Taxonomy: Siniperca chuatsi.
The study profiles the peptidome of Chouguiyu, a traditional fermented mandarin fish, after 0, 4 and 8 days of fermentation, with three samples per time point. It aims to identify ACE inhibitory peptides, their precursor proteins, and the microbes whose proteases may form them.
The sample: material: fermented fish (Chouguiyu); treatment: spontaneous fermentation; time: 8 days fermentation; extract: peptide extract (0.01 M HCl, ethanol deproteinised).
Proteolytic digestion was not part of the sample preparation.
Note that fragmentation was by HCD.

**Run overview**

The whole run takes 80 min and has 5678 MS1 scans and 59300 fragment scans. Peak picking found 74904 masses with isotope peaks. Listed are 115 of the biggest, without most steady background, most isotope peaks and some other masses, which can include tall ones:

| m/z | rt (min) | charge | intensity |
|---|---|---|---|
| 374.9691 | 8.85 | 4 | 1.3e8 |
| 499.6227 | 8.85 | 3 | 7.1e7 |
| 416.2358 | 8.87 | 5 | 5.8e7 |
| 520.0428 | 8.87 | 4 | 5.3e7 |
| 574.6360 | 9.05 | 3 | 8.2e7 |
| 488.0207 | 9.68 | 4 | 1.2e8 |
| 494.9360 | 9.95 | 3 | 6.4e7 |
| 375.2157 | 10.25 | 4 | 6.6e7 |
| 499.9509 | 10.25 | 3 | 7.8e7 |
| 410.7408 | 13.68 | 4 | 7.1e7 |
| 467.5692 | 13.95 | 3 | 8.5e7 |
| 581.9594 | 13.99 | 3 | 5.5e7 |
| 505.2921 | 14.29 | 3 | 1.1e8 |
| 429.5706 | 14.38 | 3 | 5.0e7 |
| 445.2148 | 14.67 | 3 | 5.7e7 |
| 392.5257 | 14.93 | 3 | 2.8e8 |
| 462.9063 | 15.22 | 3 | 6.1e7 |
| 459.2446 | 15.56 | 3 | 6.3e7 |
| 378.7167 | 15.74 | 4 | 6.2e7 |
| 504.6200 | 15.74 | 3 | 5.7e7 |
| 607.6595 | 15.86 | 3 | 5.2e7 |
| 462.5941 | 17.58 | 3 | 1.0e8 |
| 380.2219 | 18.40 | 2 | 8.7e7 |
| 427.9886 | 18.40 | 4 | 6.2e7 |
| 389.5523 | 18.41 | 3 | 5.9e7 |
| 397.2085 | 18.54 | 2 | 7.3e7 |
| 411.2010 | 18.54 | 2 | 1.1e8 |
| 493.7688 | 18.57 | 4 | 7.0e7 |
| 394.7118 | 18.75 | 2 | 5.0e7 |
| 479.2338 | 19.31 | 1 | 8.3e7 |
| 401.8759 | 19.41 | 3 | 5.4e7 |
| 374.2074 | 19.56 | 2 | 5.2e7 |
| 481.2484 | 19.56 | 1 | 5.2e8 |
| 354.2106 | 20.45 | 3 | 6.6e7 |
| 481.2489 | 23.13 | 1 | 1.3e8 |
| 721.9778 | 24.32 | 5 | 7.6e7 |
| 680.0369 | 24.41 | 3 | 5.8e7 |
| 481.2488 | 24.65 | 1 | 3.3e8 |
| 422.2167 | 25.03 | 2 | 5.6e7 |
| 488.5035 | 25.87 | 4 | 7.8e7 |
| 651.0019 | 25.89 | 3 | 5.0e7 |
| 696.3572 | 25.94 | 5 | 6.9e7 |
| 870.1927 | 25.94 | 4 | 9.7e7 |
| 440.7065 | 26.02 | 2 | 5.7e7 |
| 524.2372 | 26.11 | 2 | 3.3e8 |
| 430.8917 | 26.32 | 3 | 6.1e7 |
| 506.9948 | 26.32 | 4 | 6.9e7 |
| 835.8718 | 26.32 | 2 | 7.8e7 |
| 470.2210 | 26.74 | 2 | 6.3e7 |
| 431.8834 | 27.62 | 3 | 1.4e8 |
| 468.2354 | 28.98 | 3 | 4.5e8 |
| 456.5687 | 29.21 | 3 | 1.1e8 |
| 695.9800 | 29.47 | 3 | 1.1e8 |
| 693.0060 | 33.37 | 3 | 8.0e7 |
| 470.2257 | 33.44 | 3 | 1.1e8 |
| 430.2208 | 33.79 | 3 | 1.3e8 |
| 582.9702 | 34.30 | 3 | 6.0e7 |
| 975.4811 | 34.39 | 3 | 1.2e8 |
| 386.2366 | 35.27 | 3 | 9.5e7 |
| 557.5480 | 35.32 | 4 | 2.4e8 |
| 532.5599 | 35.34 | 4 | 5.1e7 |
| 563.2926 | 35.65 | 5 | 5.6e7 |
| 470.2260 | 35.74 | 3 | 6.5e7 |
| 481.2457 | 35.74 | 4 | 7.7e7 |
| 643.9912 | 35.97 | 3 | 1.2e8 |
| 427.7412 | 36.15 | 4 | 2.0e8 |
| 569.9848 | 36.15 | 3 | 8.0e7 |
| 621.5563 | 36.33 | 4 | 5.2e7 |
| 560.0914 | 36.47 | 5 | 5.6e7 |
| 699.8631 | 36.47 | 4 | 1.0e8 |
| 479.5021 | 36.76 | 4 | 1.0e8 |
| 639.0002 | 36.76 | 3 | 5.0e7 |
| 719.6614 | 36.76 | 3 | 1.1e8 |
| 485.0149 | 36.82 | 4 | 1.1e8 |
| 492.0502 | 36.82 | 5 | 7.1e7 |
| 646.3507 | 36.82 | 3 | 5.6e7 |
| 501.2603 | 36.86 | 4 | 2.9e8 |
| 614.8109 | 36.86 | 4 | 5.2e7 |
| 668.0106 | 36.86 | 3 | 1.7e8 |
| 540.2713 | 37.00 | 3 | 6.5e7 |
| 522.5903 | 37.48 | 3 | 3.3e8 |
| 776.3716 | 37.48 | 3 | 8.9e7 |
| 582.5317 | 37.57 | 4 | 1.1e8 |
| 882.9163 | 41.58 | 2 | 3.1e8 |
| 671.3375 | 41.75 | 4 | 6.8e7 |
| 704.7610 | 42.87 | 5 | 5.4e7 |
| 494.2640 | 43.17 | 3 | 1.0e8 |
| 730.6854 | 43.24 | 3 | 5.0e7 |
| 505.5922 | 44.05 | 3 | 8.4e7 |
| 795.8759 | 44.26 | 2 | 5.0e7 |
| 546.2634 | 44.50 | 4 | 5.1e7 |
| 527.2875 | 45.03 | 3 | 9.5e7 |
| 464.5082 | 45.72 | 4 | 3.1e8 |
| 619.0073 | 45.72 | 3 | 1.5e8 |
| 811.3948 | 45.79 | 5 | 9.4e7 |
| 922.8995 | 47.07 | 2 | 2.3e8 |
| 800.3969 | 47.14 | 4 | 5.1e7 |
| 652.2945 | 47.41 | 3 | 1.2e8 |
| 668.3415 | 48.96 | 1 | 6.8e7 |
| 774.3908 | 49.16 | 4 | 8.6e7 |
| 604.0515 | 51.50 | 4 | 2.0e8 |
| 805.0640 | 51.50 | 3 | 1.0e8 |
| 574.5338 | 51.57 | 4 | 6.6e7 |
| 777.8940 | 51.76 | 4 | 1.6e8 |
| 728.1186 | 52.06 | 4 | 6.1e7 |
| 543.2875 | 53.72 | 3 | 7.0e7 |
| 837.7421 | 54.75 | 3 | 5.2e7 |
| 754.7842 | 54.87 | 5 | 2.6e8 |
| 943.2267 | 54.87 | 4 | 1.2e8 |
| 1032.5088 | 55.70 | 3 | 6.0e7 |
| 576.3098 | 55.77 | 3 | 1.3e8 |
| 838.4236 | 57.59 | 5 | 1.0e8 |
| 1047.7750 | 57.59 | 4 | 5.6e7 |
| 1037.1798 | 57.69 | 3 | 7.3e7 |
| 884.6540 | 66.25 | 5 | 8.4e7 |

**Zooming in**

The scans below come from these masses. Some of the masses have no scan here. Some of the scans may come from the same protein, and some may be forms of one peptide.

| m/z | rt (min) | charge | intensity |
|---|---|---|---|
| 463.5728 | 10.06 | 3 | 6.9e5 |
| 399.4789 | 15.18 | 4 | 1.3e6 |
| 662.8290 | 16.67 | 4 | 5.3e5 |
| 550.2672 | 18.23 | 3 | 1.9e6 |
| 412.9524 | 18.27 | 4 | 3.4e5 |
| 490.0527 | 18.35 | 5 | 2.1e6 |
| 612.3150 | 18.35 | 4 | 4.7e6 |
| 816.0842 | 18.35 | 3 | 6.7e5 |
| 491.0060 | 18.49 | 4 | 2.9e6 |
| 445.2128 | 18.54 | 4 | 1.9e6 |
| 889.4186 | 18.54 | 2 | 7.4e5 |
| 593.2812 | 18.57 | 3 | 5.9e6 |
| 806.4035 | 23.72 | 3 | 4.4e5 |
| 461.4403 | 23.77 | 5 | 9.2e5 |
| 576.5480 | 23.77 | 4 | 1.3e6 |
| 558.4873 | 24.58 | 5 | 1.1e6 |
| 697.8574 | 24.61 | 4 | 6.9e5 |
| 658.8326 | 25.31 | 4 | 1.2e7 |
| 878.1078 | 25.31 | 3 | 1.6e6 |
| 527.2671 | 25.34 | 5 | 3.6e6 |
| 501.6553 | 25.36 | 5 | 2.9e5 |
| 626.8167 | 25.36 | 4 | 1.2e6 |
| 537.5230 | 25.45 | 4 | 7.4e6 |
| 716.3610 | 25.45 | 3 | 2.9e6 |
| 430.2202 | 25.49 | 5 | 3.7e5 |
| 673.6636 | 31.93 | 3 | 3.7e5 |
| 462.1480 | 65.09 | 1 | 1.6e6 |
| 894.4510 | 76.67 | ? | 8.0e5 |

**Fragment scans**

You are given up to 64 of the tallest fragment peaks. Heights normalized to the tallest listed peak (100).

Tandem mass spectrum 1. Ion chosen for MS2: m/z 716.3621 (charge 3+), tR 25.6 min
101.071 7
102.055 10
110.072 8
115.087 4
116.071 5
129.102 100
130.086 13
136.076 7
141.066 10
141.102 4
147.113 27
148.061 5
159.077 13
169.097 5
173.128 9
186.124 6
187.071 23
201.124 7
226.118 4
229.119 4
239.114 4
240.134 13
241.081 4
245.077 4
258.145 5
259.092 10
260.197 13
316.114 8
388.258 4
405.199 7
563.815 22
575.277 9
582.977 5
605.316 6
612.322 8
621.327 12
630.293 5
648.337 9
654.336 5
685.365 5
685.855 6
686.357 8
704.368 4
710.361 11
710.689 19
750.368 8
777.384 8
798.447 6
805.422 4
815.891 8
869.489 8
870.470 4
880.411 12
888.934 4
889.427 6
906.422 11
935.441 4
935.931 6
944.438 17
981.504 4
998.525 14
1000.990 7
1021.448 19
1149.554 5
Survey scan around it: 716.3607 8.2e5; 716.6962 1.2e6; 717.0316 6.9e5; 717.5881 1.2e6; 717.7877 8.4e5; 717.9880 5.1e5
Possible identities: {"GEVDRKLAEKDEEMEQIK": 0.99}
What each peak is: 101.071 imm Q, 102.055 imm E, 129.102 y1-H2O, 130.086 y1-NH3, 147.113 y1, 159.077 a2, 187.071 b2, 201.124 internal-EV-CO, 229.119 internal-EV, 241.081 internal-EE-H2O, 245.077 internal-DE, 258.145 a3, 259.092 internal-EE, 260.197 y2, 388.258 y3, 563.815 b10²⁺, 575.277 y9²⁺, 612.322 b11-H2O²⁺, 621.327 b11²⁺, 648.337 y5, 654.336 y16³⁺, 685.365 b6, 685.855 b12²⁺, 686.357 b12²⁺ iso1, 710.361 parent-H2O³⁺, 710.689 parent-NH3³⁺, 750.368 b13²⁺, 777.384 y6, 798.447 b7, 815.891 b14²⁺, 869.489 b8, 880.411 b15²⁺, 906.422 y7, 935.441 b16-H2O²⁺, 935.931 b16-NH3²⁺, 944.438 b16²⁺, 981.504 b9-NH3, 998.525 b9, 1000.990 b17²⁺, 1021.448 y8, 1149.554 y9

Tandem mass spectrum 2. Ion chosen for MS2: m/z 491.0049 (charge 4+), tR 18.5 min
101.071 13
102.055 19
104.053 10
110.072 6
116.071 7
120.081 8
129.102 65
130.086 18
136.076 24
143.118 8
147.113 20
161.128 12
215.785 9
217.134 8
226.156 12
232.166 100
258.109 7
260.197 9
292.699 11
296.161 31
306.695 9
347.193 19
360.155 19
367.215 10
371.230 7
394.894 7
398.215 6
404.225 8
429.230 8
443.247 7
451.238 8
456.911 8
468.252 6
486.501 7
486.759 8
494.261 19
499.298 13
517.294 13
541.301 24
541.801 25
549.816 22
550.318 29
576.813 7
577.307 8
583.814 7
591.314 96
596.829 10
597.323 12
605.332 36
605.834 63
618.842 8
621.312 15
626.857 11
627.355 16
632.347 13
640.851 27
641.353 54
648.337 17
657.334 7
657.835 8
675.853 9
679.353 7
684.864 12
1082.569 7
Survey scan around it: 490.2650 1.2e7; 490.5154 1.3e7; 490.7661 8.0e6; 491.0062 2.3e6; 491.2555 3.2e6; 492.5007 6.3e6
Relative to scan 1, the neutral mass is about 186.07 Da lighter. Shared peaks include scan 1's y1, y2 and y5. Shifted by that mass, divided by the ion's charge: that scan's b6 to 499.298 (b4 here), b13²⁺ to 657.334 (b11²⁺ here).
Possible identities: {"VDRKLAEKDEEMEQIK": 0.90}
What each peak is: 101.071 imm Q, 102.055 imm E, 104.053 imm M, 129.102 y1-H2O, 130.086 y1-NH3, 147.113 y1, 260.197 y2, 306.695 b5²⁺, 371.230 y3-NH3, 398.215 b7-NH3²⁺, 486.501 parent-H2O⁴⁺, 499.298 b4, 517.294 y4, 583.814 b10-H2O²⁺, 621.312 y15³⁺, 648.337 y5, 657.334 b11²⁺, 657.835 b11²⁺ iso1

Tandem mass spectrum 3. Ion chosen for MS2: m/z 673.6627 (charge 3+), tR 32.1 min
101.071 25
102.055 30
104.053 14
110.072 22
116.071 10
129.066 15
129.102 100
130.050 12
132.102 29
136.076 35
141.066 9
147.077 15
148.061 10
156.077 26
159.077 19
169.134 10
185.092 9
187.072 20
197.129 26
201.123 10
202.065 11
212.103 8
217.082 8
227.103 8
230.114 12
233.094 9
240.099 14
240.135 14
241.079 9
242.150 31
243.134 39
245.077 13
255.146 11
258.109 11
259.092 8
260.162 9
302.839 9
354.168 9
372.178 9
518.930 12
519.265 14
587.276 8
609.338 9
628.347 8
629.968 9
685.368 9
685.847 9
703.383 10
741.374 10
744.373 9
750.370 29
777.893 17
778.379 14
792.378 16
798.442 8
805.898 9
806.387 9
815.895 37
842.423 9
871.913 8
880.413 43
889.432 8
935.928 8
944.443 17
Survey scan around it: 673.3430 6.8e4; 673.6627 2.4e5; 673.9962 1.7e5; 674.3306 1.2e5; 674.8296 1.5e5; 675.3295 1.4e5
Relative to scan 1, the neutral mass is about 128.10 Da lighter. Recurring here: that scan's b2, b6, b7, b12²⁺, b13²⁺, b14²⁺, b15²⁺ and b16²⁺. Moved by the same mass: that scan's y2 to 132.102 (y1 here), y3 to 260.162 (y2 here).
Possible identities: {"GEVDRKLAEKDEEMEQI": 0.99}
What each peak is: 101.071 imm Q, 102.055 imm E, 104.053 imm M, 132.102 y1, 159.077 a2, 187.072 b2, 242.150 y2-H2O, 243.134 y2-NH3, 260.162 y2, 372.178 y3-NH3, 685.368 b6, 685.847 b12²⁺, 741.374 b13-H2O²⁺, 750.370 b13²⁺, 798.442 b7, 815.895 b14²⁺, 871.913 b15-NH3²⁺, 880.413 b15²⁺, 935.928 b16-NH3²⁺, 944.443 b16²⁺

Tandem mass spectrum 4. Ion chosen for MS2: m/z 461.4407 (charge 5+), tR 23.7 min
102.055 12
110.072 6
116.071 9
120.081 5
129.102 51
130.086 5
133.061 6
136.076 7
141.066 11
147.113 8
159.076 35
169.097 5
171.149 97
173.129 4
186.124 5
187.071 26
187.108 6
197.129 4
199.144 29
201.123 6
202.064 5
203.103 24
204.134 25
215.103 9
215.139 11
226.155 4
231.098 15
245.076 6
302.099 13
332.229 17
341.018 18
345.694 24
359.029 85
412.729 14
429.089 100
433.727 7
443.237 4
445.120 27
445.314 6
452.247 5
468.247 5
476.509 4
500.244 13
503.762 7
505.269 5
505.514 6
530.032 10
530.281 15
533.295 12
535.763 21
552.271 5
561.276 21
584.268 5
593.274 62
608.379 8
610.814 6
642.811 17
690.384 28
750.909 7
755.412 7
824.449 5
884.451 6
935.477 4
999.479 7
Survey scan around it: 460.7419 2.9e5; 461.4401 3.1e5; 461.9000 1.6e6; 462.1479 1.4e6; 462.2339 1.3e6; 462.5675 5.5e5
Possible identities: {"GEVDRKLAEKDEEMEQIKR": 0.60, "something else": 0.40}
What each peak is: 102.055 imm E, 159.076 a2, 187.071 b2
Likely co-fragmented peptide: VVDADEM[+15.9949]YLKGK [z=3] - 147.113 y1, 199.144 b2, 204.134 y2, 332.229 y3, 445.314 y4, 608.379 y5, 755.412 y6, 884.451 y7, 999.479 y8

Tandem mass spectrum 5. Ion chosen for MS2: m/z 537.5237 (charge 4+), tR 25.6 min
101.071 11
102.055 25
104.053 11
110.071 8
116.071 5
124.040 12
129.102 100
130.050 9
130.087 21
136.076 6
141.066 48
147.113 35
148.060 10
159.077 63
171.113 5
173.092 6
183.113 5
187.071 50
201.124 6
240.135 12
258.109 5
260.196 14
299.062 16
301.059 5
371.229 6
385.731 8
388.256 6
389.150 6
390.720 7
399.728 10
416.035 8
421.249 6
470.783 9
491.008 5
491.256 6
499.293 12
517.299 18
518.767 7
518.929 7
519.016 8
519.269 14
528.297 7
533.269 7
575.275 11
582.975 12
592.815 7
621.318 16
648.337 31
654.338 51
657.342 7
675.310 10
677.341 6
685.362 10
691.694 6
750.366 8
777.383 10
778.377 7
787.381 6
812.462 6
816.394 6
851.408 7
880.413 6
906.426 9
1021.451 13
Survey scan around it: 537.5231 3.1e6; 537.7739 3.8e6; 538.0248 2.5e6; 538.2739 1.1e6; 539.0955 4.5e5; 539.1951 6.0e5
Same neutral mass as scan 1, in a different charge state and at about the same time. The peaks in common include scan 1's y2, y3, y5, y6, y7, y8, y9²⁺ and y16³⁺.
Possible identities: {"GEVDRKLAEKDEEMEQIK": 0.99}
What each peak is: 101.071 imm Q, 102.055 imm E, 104.053 imm M, 129.102 y1-H2O, 130.087 y1-NH3, 147.113 y1, 159.077 a2, 187.071 b2, 258.109 internal-EQ, 260.196 y2, 371.229 y3-NH3, 388.256 y3, 389.150 internal-MEQ, 390.720 b7-H2O²⁺, 399.728 b7²⁺, 491.008 y16⁴⁺, 491.256 b9-NH3²⁺, 499.293 y4-H2O, 517.299 y4, 533.269 parent-NH3⁴⁺, 575.275 y9²⁺, 582.975 y14³⁺, 648.337 y5, 654.338 y16³⁺, 675.310 y11²⁺, 677.341 b12-NH3²⁺, 685.362 b6, 750.366 b13²⁺, 777.383 y6, 880.413 b15²⁺, 906.426 y7, 1021.451 y8

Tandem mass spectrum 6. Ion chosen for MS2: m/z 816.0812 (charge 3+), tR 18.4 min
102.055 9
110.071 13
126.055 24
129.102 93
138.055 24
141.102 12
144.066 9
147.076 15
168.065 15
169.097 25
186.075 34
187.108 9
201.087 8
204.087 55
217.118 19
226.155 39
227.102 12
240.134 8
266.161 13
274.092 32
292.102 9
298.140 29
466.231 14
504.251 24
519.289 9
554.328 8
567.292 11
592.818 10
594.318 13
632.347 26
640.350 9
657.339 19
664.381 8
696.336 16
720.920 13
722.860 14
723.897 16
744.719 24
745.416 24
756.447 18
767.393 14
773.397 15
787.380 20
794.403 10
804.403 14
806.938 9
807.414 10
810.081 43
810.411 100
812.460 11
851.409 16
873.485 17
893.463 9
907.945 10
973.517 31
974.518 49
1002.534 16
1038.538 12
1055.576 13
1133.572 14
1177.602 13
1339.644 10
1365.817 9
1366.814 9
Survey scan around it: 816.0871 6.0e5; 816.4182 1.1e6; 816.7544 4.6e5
Against scan 2, this peptide measures about 485.23 Da heavier. The peaks in common include that scan's b11²⁺. Shifted by that mass: scan 2's y1 to 632.347 (y5 here), y4 to 1002.534 (y8 here), y5 to 1133.572 (y9 here).
Possible identities: {"VDRKLAEKDEEMEQIKRNSQ": 0.90}
What each peak is: 102.055 imm E, 147.076 y1, 187.108 a2, 504.251 y4, 519.289 b9-H2O²⁺, 567.292 y9²⁺, 592.818 b10²⁺, 632.347 y5, 657.339 b11²⁺, 696.336 y11²⁺, 722.860 b12²⁺, 744.719 y18³⁺, 787.380 b13²⁺, 810.081 parent-H2O³⁺, 810.411 parent-NH3³⁺, 812.460 b7, 851.409 b14²⁺, 873.485 y7, 907.945 b15²⁺, 1002.534 y8, 1055.576 b9, 1133.572 y9

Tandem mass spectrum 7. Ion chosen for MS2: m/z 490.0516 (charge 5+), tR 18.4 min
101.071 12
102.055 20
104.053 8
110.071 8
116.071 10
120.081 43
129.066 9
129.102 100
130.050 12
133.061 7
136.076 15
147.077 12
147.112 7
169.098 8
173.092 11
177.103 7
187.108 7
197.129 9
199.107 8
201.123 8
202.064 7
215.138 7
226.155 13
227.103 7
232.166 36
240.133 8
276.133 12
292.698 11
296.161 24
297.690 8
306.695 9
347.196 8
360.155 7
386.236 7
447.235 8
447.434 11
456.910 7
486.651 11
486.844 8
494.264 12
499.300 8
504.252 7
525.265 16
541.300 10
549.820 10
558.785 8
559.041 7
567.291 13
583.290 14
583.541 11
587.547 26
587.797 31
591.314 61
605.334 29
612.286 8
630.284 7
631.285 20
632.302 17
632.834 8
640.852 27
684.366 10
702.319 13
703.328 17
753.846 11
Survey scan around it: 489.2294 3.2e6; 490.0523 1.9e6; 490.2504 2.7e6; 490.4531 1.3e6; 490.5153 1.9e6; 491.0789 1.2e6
Same neutral mass as scan 6, at another charge and at about the same time. The peaks in common include scan 6's y1, y4 and y9²⁺.
Possible identities: {"VDRKLAEKDEEMEQIKRNSQ": 0.90}
What each peak is: 101.071 imm Q, 102.055 imm E, 104.053 imm M, 129.066 y1-H2O, 130.050 y1-NH3, 147.077 y1, 177.103 b3-H2O²⁺, 187.108 a2, 297.690 b5-H2O²⁺, 306.695 b5²⁺, 447.235 y18⁵⁺, 447.434 y18⁵⁺ iso1, 486.651 parent-NH3⁵⁺, 499.300 b4, 504.252 y4, 567.291 y9²⁺, 612.286 y15³⁺, 753.846 y12²⁺

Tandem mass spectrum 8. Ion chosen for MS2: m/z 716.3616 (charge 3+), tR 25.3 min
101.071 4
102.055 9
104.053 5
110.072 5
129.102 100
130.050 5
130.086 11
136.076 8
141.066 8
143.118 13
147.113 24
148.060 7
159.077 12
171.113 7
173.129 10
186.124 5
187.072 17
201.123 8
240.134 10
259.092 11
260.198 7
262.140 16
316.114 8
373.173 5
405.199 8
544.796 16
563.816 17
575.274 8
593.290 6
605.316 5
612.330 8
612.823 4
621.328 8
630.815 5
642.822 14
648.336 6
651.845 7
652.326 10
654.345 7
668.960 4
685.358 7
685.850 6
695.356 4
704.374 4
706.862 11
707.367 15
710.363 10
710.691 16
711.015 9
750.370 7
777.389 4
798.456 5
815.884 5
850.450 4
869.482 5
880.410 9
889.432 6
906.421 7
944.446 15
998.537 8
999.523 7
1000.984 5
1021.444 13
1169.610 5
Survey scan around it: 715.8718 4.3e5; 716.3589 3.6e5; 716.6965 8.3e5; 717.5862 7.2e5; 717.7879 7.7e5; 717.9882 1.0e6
The same precursor as scan 1 and at about the same time. The peaks in common include that scan's b17²⁺, y1, y2, y5, y6, y7, y8 and y9²⁺.
Possible identities: {"GEVDRKLAEKDEEMEQIK": 0.99}
What each peak is: 101.071 imm Q, 102.055 imm E, 104.053 imm M, 129.102 y1-H2O, 130.086 y1-NH3, 147.113 y1, 159.077 a2, 187.072 b2, 260.198 y2, 373.173 internal-EKD, 563.816 b10²⁺, 575.274 y9²⁺, 612.330 b11-H2O²⁺, 612.823 b11-NH3²⁺, 621.328 b11²⁺, 648.336 y5, 685.358 b6, 685.850 b12²⁺, 710.363 parent-H2O³⁺, 710.691 parent-NH3³⁺, 750.370 b13²⁺, 777.389 y6, 798.456 b7, 815.884 b14²⁺, 869.482 b8, 880.410 b15²⁺, 906.421 y7, 944.446 b16²⁺, 998.537 b9, 1000.984 b17²⁺, 1021.444 y8

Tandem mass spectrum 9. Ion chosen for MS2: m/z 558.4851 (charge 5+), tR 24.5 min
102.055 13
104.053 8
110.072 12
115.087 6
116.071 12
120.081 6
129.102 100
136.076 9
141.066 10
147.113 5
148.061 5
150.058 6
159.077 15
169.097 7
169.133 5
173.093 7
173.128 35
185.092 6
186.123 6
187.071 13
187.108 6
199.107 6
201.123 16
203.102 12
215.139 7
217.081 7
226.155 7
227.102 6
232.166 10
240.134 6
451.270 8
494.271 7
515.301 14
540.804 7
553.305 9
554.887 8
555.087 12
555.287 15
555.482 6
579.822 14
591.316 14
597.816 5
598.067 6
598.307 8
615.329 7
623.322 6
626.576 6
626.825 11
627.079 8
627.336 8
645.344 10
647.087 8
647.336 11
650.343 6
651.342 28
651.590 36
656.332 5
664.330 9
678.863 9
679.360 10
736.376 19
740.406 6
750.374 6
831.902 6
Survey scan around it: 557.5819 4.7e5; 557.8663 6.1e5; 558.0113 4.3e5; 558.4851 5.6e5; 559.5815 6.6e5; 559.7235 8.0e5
Possible identities: {"GEVDRKLAEKDEEMEQIKRNSQR": 0.90}
What each peak is: 102.055 imm E, 104.053 imm M, 159.077 a2, 187.071 b2, 451.270 y7²⁺, 515.301 y8²⁺, 554.887 parent-H2O⁵⁺, 555.087 parent-NH3⁵⁺, 555.287 parent-NH3⁵⁺ iso1, 579.822 y9²⁺, 645.344 y10²⁺, 664.330 y16³⁺, 750.374 b13²⁺, 831.902 y13²⁺

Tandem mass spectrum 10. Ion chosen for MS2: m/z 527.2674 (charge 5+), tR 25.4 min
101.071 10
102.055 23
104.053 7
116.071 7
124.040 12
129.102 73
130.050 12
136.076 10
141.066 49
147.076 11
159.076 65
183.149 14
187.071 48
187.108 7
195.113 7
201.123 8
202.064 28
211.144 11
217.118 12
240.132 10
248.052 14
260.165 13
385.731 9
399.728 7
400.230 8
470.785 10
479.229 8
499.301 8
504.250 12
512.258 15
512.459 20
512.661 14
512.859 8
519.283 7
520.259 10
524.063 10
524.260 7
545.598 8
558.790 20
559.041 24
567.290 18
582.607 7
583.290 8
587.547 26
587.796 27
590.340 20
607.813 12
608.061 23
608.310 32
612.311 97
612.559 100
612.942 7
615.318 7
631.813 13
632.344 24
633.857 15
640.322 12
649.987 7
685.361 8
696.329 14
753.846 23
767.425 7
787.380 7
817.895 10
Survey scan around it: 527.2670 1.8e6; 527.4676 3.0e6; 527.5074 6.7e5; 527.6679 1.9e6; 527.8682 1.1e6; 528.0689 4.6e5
Compared with scan 9, the neutral mass is about 156.09 Da lighter. Recurring here: scan 9's b2. Moved by the same mass, divided by the ion's charge: that scan's y10²⁺ to 567.290 (y9²⁺ here), y13²⁺ to 753.846 (y12²⁺ here).
Possible identities: {"GEVDRKLAEKDEEMEQIKRNSQ": 0.99}
What each peak is: 101.071 imm Q, 102.055 imm E, 104.053 imm M, 130.050 y1-NH3, 147.076 y1, 159.076 a2, 187.071 b2, 399.728 b7²⁺, 400.230 internal-DRK, 499.301 internal-VDRK, 504.250 y4, 545.598 y13³⁺, 567.290 y9²⁺, 615.318 y5-NH3, 631.813 y10²⁺, 632.344 y5, 649.987 y16³⁺, 685.361 b6, 696.329 y11²⁺, 753.846 y12²⁺, 817.895 y13²⁺

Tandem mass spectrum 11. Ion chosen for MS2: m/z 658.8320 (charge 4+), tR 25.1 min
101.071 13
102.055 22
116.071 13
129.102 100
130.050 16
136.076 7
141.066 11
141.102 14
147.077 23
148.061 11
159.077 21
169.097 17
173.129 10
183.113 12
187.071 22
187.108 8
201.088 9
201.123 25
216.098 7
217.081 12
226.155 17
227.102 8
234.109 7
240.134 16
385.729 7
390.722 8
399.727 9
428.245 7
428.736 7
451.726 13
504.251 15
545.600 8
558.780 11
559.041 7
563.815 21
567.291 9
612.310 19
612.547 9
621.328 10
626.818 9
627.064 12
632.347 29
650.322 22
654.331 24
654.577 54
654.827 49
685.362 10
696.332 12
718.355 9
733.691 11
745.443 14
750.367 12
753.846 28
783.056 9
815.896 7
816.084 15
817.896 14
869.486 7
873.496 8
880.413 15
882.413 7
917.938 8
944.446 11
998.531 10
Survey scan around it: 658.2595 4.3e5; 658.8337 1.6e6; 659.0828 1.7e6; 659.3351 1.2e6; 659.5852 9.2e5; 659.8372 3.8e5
The same neutral mass as scan 10, at another charge and at about the same time. Shared peaks include that scan's y1, y4, y5, y9²⁺, y11²⁺, y12²⁺, y13²⁺ and y13³⁺.
Possible identities: {"GEVDRKLAEKDEEMEQIKRNSQ": 0.99}
What each peak is: 101.071 imm Q, 102.055 imm E, 130.050 y1-NH3, 147.077 y1, 159.077 a2, 187.071 b2, 201.088 internal-AE, 216.098 y2-H2O, 217.081 y2-NH3, 234.109 y2, 390.722 b7-H2O²⁺, 399.727 b7²⁺, 428.245 y7-H2O²⁺, 428.736 y7-NH3²⁺, 504.251 y4, 545.600 y13³⁺, 558.780 y9-NH3²⁺, 563.815 b10²⁺, 567.291 y9²⁺, 621.328 b11²⁺, 632.347 y5, 654.331 parent-H2O⁴⁺, 654.577 parent-NH3⁴⁺, 654.827 parent-NH3⁴⁺ iso1, 685.362 b6, 696.332 y11²⁺, 745.443 y6, 750.367 b13²⁺, 753.846 y12²⁺, 783.056 y19³⁺, 815.896 b14²⁺, 816.084 y20³⁺, 817.896 y13²⁺, 869.486 b8, 873.496 y7, 880.413 b15²⁺, 882.413 y14²⁺, 917.938 y15²⁺, 944.446 b16²⁺, 998.531 b9

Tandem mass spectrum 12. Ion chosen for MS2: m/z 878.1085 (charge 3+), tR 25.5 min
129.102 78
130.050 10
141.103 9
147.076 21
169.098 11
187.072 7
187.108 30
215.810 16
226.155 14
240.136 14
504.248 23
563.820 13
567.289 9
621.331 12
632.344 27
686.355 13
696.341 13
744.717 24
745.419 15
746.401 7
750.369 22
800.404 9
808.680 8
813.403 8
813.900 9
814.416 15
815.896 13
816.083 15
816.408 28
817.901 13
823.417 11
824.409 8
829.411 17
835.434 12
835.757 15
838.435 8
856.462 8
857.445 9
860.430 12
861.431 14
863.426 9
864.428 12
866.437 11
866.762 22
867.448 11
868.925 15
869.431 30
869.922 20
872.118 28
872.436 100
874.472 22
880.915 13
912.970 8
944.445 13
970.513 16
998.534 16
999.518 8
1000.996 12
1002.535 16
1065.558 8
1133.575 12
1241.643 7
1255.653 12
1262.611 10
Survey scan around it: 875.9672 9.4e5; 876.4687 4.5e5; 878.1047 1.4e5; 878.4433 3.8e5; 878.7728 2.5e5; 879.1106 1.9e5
Same neutral mass as scan 10, at another charge and at about the same time. The peaks in common include scan 10's b2, y1, y4, y5, y9²⁺, y11²⁺ and y13²⁺.
Possible identities: {"GEVDRKLAEKDEEMEQIKRNSQ": 0.99}
What each peak is: 130.050 y1-NH3, 147.076 y1, 187.072 b2, 504.248 y4, 563.820 b10²⁺, 567.289 y9²⁺, 621.331 b11²⁺, 632.344 y5, 696.341 y11²⁺, 745.419 y6, 750.369 b13²⁺, 815.896 b14²⁺, 816.083 y20³⁺, 817.901 y13²⁺, 856.462 y7-NH3, 872.118 parent-H2O³⁺, 872.436 parent-NH3³⁺, 944.445 b16²⁺, 998.534 b9, 1000.996 b17²⁺, 1002.535 y8, 1133.575 y9, 1241.643 b11, 1262.611 y10

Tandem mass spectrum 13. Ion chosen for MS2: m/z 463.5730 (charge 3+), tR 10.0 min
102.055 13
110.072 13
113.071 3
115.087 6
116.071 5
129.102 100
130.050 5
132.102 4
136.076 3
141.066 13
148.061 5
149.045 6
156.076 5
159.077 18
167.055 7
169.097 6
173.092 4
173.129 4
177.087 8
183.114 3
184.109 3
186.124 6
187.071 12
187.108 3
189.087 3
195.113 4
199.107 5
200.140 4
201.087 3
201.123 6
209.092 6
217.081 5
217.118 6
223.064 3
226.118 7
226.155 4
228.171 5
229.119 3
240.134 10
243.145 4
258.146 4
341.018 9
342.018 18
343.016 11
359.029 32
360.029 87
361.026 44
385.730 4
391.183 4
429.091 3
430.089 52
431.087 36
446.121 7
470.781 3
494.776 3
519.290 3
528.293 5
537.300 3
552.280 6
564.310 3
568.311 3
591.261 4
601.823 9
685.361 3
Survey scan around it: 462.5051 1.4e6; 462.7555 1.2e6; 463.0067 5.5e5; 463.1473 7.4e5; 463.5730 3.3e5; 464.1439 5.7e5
Relative to scan 8, the neutral mass is about 758.37 Da lighter. The peaks in common include scan 8's b2 and b6. Shifted by that mass: scan 8's y7 to 148.061 (y1 here).
Possible identities: {"GEVDRKLAEKDE": 0.90}
What each peak is: 102.055 imm E, 130.050 y1-H2O, 148.061 y1, 159.077 a2, 187.071 b2, 258.146 a3, 391.183 y3, 494.776 y8²⁺, 552.280 y9²⁺, 591.261 y5, 601.823 y10²⁺, 685.361 b6

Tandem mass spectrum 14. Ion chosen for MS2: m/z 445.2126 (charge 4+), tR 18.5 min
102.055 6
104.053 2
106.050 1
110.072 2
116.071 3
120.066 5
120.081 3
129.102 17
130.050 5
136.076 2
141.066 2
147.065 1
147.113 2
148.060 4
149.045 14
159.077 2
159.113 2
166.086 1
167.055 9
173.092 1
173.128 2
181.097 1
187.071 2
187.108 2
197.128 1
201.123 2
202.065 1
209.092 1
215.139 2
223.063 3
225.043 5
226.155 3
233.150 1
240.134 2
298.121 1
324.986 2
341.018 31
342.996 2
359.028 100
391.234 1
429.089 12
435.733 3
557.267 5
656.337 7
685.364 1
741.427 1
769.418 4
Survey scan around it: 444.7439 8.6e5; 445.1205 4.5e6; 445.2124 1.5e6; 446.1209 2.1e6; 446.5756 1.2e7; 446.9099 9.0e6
Relative to scan 5, the neutral mass is about 369.24 Da lighter. The peaks in common include scan 5's b2 and b6. Moved by the same mass: that scan's y4 to 148.060 (y1 here).
Possible identities: {"GEVDRKLAEKDEEME": 0.90}
What each peak is: 102.055 imm E, 104.053 imm M, 130.050 y1-H2O, 148.060 y1, 159.077 a2, 187.071 b2, 557.267 b5, 685.364 b6

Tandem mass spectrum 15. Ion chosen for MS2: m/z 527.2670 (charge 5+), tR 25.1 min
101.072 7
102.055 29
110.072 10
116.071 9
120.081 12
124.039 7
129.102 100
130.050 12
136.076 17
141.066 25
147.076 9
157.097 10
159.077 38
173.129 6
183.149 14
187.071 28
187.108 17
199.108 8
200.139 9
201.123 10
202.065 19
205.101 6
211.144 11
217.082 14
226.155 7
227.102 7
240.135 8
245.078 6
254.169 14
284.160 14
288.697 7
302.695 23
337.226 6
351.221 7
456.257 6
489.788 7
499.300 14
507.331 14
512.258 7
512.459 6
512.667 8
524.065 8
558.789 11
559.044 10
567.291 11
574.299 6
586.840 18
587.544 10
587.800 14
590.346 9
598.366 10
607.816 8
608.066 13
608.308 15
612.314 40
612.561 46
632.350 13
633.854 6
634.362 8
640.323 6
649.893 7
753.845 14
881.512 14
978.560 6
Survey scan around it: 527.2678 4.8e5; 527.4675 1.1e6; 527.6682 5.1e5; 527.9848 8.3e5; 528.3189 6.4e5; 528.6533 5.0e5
Same neutral mass as scan 11, at another charge and at about the same time. The peaks in common include scan 11's b2, y1, y5, y9²⁺ and y12²⁺.
Possible identities: {"GEVDRKLAEKDEEMEQIKRNSQ": 0.60, "something else": 0.40}
What each peak is: 101.072 imm Q, 102.055 imm E, 130.050 y1-NH3, 147.076 y1, 159.077 a2, 187.071 b2, 217.082 y2-NH3, 567.291 y9²⁺, 632.350 y5, 753.845 y12²⁺

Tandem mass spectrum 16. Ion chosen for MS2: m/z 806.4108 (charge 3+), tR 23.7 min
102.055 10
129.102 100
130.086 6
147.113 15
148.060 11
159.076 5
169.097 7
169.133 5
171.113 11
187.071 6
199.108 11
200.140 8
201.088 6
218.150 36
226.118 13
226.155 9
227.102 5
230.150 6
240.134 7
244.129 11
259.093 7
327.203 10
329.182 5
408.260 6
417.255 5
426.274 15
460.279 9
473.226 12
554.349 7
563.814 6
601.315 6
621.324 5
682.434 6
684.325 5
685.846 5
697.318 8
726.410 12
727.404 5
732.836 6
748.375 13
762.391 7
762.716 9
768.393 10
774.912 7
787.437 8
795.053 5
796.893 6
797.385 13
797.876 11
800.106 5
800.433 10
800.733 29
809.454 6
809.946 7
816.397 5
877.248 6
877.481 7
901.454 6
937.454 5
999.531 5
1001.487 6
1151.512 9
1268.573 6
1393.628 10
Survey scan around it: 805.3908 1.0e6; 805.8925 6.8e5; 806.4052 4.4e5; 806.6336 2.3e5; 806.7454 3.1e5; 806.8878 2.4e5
Compared with scan 11, the neutral mass is about 215.09 Da lighter. The peaks in common include scan 11's b2, b10²⁺ and b11²⁺. Shifted by that mass: that scan's y5 to 417.255 (y3 here).
Possible identities: {"GEVDRKLAEKDEEMEQIKRN": 0.90}
What each peak is: 102.055 imm E, 159.076 a2, 187.071 b2, 417.255 y3, 563.814 b10²⁺, 621.324 b11²⁺, 685.846 b12²⁺, 787.437 y6, 800.733 parent-NH3³⁺, 901.454 y7-NH3

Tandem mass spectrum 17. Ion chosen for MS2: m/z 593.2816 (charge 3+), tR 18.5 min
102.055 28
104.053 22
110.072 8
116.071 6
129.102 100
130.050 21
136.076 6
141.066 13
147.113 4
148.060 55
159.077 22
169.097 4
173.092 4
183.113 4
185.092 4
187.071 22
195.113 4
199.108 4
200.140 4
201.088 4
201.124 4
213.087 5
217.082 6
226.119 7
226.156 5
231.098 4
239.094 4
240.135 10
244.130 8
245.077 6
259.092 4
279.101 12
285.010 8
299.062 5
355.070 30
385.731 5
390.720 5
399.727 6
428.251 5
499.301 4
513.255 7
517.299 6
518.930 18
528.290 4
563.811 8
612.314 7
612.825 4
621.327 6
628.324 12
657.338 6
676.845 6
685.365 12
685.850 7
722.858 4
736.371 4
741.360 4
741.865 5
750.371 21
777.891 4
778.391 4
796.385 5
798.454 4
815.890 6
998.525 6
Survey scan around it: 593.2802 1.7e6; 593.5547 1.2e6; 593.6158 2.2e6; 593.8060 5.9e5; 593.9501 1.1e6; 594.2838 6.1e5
The same neutral mass as scan 14, at another charge and at about the same time. The peaks in common include that scan's b2, b6 and y1.
Possible identities: {"GEVDRKLAEKDEEME": 0.99}
What each peak is: 102.055 imm E, 104.053 imm M, 130.050 y1-H2O, 148.060 y1, 159.077 a2, 173.092 internal-AE-CO, 187.071 b2, 201.088 internal-AE, 217.082 internal-DE-CO, 231.098 internal-EE-CO, 244.130 internal-KD, 245.077 internal-DE, 259.092 internal-EE, 279.101 y2, 390.720 b7-H2O²⁺, 399.727 b7²⁺, 499.301 internal-VDRK, 563.811 b10²⁺, 621.327 b11²⁺, 676.845 b12-H2O²⁺, 685.365 b6, 685.850 b12²⁺, 741.360 b13-H2O²⁺, 741.865 b13-NH3²⁺, 750.371 b13²⁺, 796.385 y13²⁺, 798.454 b7, 815.890 b14²⁺, 998.525 b9

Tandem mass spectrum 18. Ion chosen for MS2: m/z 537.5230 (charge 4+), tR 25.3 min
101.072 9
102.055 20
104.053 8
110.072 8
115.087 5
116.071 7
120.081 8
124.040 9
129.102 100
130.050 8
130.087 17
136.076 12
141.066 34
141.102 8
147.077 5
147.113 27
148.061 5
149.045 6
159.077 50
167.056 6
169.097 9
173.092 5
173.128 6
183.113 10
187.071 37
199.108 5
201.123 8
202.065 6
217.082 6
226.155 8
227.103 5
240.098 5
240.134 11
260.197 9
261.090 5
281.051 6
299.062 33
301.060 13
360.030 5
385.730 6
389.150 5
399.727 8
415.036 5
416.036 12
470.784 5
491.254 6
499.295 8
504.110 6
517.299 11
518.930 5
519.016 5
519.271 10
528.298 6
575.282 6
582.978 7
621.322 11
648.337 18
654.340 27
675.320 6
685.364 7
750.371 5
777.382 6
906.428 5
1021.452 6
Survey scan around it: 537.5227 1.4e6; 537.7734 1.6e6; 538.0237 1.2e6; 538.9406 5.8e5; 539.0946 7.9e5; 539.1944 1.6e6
The same neutral mass as scan 8, at another charge and at about the same time. Shared peaks include scan 8's b13²⁺, y1, y2, y5, y6, y7, y8 and y9²⁺.
Possible identities: {"GEVDRKLAEKDEEMEQIK": 0.99}
What each peak is: 101.072 imm Q, 102.055 imm E, 104.053 imm M, 129.102 y1-H2O, 130.087 y1-NH3, 147.113 y1, 159.077 a2, 187.071 b2, 260.197 y2, 389.150 internal-MEQ, 399.727 b7²⁺, 491.254 b9-NH3²⁺, 517.299 y4, 575.282 y9²⁺, 582.978 y14³⁺, 621.322 b11²⁺, 648.337 y5, 654.340 y16³⁺, 675.320 y11²⁺, 685.364 b6, 750.371 b13²⁺, 777.382 y6, 906.428 y7, 1021.452 y8

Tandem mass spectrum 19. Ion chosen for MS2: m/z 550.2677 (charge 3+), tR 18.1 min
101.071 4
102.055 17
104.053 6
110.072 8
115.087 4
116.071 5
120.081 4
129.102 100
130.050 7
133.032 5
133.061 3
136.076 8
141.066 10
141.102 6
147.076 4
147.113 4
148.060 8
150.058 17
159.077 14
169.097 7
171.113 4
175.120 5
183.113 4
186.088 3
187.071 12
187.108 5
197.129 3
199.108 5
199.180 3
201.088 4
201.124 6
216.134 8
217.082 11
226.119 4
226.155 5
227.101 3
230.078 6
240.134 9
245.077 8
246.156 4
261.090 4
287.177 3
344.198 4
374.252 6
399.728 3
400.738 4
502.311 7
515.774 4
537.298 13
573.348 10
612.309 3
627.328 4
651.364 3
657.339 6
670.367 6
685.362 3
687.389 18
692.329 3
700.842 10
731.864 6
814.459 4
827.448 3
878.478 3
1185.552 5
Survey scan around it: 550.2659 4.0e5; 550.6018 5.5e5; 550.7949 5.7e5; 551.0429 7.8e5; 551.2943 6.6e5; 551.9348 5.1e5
Relative to scan 17, this peptide measures about 129.04 Da lighter. Shared peaks include scan 17's b2, b6 and b7²⁺. Shifted by that mass, divided by the ion's charge: scan 17's y2 to 150.058 (y1 here), y13²⁺ to 731.864 (y12²⁺ here).
Possible identities: {"GEVDRKLAEKDEEM": 0.90}
What each peak is: 102.055 imm E, 104.053 imm M, 150.058 y1, 159.077 a2, 187.071 b2, 261.090 y2-H2O, 399.728 b7²⁺, 685.362 b6, 731.864 y12²⁺
Likely co-fragmented peptide: SKNDETVRQLNDINAQKAR [z=4] - 175.120 y1, 216.134 b2, 246.156 y2, 374.252 y3, 502.311 y4, 573.348 y5, 687.389 y6

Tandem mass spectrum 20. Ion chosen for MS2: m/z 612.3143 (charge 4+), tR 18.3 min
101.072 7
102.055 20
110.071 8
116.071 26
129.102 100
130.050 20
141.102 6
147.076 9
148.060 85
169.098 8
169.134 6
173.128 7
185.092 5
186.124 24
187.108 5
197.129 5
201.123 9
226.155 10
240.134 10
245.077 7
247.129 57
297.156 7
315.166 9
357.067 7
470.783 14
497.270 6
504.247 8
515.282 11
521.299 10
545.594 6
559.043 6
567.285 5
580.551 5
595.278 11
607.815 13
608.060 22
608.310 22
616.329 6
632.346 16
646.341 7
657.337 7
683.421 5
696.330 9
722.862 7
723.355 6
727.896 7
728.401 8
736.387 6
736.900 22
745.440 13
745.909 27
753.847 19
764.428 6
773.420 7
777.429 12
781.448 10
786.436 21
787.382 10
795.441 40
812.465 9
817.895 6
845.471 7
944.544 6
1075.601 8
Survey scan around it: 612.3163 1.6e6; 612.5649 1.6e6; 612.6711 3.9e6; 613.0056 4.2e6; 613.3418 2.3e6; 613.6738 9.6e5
The same neutral mass as scan 6, at another charge and at about the same time. The peaks in common include scan 6's b11²⁺, b12²⁺, b13²⁺, y1, y4, y5, y9²⁺ and y11²⁺.
Possible identities: {"VDRKLAEKDEEMEQIKRNSQ": 0.99}
What each peak is: 101.072 imm Q, 102.055 imm E, 130.050 y1-NH3, 147.076 y1, 187.108 a2, 470.783 b8²⁺, 504.247 y4, 545.594 y13³⁺, 567.285 y9²⁺, 607.815 parent-H2O⁴⁺, 608.060 parent-NH3⁴⁺, 608.310 parent-NH3⁴⁺ iso1, 632.346 y5, 657.337 b11²⁺, 683.421 b6, 696.330 y11²⁺, 722.862 b12²⁺, 728.401 y6-NH3, 745.440 y6, 753.847 y12²⁺, 787.382 b13²⁺, 795.441 b7-NH3, 812.465 b7, 817.895 y13²⁺

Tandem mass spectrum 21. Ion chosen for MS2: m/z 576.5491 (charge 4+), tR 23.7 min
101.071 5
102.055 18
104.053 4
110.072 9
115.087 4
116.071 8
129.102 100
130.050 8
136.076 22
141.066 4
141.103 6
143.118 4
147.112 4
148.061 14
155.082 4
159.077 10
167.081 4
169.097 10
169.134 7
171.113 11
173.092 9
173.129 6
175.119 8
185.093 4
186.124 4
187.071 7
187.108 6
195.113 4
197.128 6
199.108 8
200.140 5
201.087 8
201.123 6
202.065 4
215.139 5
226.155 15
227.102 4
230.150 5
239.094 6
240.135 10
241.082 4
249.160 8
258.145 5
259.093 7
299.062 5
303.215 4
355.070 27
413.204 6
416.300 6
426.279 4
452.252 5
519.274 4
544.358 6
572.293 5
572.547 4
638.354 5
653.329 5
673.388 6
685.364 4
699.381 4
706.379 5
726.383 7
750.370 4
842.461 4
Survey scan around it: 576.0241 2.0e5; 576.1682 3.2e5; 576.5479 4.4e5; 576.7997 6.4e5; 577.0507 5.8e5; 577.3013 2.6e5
Against scan 5, the neutral mass is about 156.10 Da heavier. Recurring here: scan 5's b2, b6 and b13²⁺. Moved by the same mass, divided by the ion's charge: scan 5's y1 to 303.215 (y2 here), y2 to 416.300 (y3 here), y3 to 544.358 (y4 here), y9²⁺ to 653.329 (y10²⁺ here), y16³⁺ to 706.379 (y17³⁺ here).
Possible identities: {"GEVDRKLAEKDEEMEQIKR": 0.99}
What each peak is: 101.071 imm Q, 102.055 imm E, 104.053 imm M, 159.077 a2, 175.119 y1, 187.071 b2, 200.140 y3-NH3²⁺, 258.145 a3, 303.215 y2, 416.300 y3, 544.358 y4, 572.293 parent-NH3⁴⁺, 572.547 parent-NH3⁴⁺ iso1, 653.329 y10²⁺, 685.364 b6, 706.379 y17³⁺, 750.370 b13²⁺

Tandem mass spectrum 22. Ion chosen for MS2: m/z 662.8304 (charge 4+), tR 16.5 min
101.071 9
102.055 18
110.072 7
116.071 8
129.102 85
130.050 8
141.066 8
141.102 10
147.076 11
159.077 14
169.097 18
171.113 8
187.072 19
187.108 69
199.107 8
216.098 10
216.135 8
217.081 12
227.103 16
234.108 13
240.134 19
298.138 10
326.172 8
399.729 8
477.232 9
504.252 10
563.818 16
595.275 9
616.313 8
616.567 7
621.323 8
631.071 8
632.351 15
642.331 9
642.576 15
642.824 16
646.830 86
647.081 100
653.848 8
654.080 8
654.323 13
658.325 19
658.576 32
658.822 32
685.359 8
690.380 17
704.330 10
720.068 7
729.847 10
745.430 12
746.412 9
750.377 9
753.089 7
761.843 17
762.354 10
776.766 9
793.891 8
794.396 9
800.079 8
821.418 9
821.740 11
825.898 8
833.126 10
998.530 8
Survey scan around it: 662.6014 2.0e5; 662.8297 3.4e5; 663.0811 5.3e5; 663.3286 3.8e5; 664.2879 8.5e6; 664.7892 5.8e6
Relative to scan 12, the neutral mass is about 15.99 Da heavier. Recurring here: scan 12's b9, b10²⁺, b11²⁺, b13²⁺, y1, y4, y5 and y6. Moved by the same mass, divided by the ion's charge: that scan's y11²⁺ to 704.330, y13²⁺ to 825.898, y20³⁺ to 821.418.
Possible identities: {"GEVDRKLAEKDEEM[+15.9949]EQIKRNSQ": 0.99}
What each peak is: 101.071 imm Q, 102.055 imm E, 130.050 y1-NH3, 147.076 y1, 159.077 a2, 187.072 b2, 216.098 y2-H2O, 217.081 y2-NH3, 234.108 y2, 399.729 b7²⁺, 504.252 y4, 563.818 b10²⁺, 616.313 y20⁴⁺, 616.567 y20⁴⁺ iso1, 621.323 b11²⁺, 632.351 y5, 646.830 parent-CH4SO⁴⁺, 647.081 parent-CH4SO⁴⁺ iso1, 658.325 parent-H2O⁴⁺, 658.576 parent-NH3⁴⁺, 658.822 parent-NH3⁴⁺ iso1, 685.359 b6, 704.330 y11²⁺, 729.847 y12-CH4SO²⁺, 745.430 y6, 750.377 b13²⁺, 761.843 y12²⁺, 793.891 y13-CH4SO²⁺, 794.396 y13-CH4SO²⁺ iso1, 821.418 y20³⁺, 825.898 y13²⁺, 998.530 b9

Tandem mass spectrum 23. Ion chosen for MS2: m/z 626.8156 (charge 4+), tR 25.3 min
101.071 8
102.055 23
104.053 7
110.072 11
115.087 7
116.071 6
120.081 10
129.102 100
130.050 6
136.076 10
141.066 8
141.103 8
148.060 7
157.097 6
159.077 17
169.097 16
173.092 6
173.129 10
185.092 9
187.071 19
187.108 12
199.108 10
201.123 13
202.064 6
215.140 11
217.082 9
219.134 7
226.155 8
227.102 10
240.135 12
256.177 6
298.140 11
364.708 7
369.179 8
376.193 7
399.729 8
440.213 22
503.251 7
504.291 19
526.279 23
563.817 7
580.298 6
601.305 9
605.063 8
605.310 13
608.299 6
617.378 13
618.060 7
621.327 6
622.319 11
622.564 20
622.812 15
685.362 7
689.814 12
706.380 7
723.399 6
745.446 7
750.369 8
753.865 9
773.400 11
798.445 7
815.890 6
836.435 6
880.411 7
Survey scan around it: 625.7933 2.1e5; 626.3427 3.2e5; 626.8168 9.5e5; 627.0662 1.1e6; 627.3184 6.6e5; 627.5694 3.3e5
Relative to scan 16, the neutral mass is about 87.02 Da heavier. Recurring here: that scan's b2, b10²⁺ and b11²⁺.
Possible identities: {"GEVDRKLAEKDEEMEQIKRNS": 0.99}
What each peak is: 101.071 imm Q, 102.055 imm E, 104.053 imm M, 159.077 a2, 187.071 b2, 364.708 y6-NH3²⁺, 376.193 y3, 399.729 b7²⁺, 504.291 y4, 563.817 b10²⁺, 580.298 y19⁴⁺, 617.378 y5, 621.327 b11²⁺, 622.319 parent-H2O⁴⁺, 622.564 parent-NH3⁴⁺, 622.812 parent-NH3⁴⁺ iso1, 685.362 b6, 689.814 y11²⁺, 750.369 b13²⁺, 753.865 y12²⁺, 773.400 y19³⁺, 798.445 b7, 815.890 b14²⁺, 880.411 b15²⁺

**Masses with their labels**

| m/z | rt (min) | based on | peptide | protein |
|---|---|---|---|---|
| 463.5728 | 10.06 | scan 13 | GEVDRKLAEKDE | Fast skeletal muscle myosin heavy chain isoform 3 (G0YU50) |
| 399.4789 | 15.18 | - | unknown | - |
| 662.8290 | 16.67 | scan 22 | GEVDRKLAEKDEEM[+15.9949]EQIKRNSQ | Fast skeletal muscle myosin heavy chain isoform 3 (G0YU50) |
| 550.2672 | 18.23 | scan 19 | GEVDRKLAEKDEEM | Fast skeletal muscle myosin heavy chain isoform 3 (G0YU50) |
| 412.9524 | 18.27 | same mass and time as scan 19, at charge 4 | GEVDRKLAEKDEEM | Fast skeletal muscle myosin heavy chain isoform 3 (G0YU50) |
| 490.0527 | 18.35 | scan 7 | VDRKLAEKDEEMEQIKRNSQ | Fast skeletal muscle myosin heavy chain isoform 3 (G0YU50) |
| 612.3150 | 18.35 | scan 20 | VDRKLAEKDEEMEQIKRNSQ | Fast skeletal muscle myosin heavy chain isoform 3 (G0YU50) |
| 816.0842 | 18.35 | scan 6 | VDRKLAEKDEEMEQIKRNSQ | Fast skeletal muscle myosin heavy chain isoform 3 (G0YU50) |
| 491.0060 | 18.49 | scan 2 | VDRKLAEKDEEMEQIK | Fast skeletal muscle myosin heavy chain isoform 3 (G0YU50) |
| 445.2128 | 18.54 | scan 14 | GEVDRKLAEKDEEME | Fast skeletal muscle myosin heavy chain isoform 3 (G0YU50) |
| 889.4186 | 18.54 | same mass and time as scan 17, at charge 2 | GEVDRKLAEKDEEME | Fast skeletal muscle myosin heavy chain isoform 3 (G0YU50) |
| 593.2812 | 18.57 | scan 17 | GEVDRKLAEKDEEME | Fast skeletal muscle myosin heavy chain isoform 3 (G0YU50) |
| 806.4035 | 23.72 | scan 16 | GEVDRKLAEKDEEMEQIKRN | Fast skeletal muscle myosin heavy chain isoform 3 (G0YU50) |
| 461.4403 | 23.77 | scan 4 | GEVDRKLAEKDEEMEQIKR (uncertain) | Fast skeletal muscle myosin heavy chain isoform 3 (G0YU50), if the peptide is right |
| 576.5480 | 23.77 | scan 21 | GEVDRKLAEKDEEMEQIKR | Fast skeletal muscle myosin heavy chain isoform 3 (G0YU50) |
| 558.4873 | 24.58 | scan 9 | GEVDRKLAEKDEEMEQIKRNSQR | Fast skeletal muscle myosin heavy chain isoform 3 (G0YU50) |
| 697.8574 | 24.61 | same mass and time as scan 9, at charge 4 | GEVDRKLAEKDEEMEQIKRNSQR | Fast skeletal muscle myosin heavy chain isoform 3 (G0YU50) |
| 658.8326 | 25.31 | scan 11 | GEVDRKLAEKDEEMEQIKRNSQ | Fast skeletal muscle myosin heavy chain isoform 3 (G0YU50) |
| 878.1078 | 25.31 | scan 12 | GEVDRKLAEKDEEMEQIKRNSQ | Fast skeletal muscle myosin heavy chain isoform 3 (G0YU50) |
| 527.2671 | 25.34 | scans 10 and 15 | GEVDRKLAEKDEEMEQIKRNSQ | Fast skeletal muscle myosin heavy chain isoform 3 (G0YU50) |
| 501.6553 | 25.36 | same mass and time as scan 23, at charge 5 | GEVDRKLAEKDEEMEQIKRNS | Fast skeletal muscle myosin heavy chain isoform 3 (G0YU50) |
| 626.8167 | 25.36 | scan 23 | GEVDRKLAEKDEEMEQIKRNS | Fast skeletal muscle myosin heavy chain isoform 3 (G0YU50) |
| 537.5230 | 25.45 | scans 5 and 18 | GEVDRKLAEKDEEMEQIK | Fast skeletal muscle myosin heavy chain isoform 3 (G0YU50) |
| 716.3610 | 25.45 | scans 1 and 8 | GEVDRKLAEKDEEMEQIK | Fast skeletal muscle myosin heavy chain isoform 3 (G0YU50) |
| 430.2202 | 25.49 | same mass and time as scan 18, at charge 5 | GEVDRKLAEKDEEMEQIK | Fast skeletal muscle myosin heavy chain isoform 3 (G0YU50) |
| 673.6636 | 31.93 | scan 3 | GEVDRKLAEKDEEMEQI | Fast skeletal muscle myosin heavy chain isoform 3 (G0YU50) |
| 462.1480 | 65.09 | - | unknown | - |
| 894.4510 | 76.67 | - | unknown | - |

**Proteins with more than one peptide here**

- Scans 1, 2, 3, 5, 6, 7, 8, 9, 10, 11, 12, 13, 14, 16, 17, 18, 19, 20, 21, 22 and 23: 12 peptides of Fast skeletal muscle myosin heavy chain isoform 3 (G0YU50, Siniperca chuatsi). These scans cover residues 1573-1595 of its 1937 residues. Scans 4 and 15 may belong here too.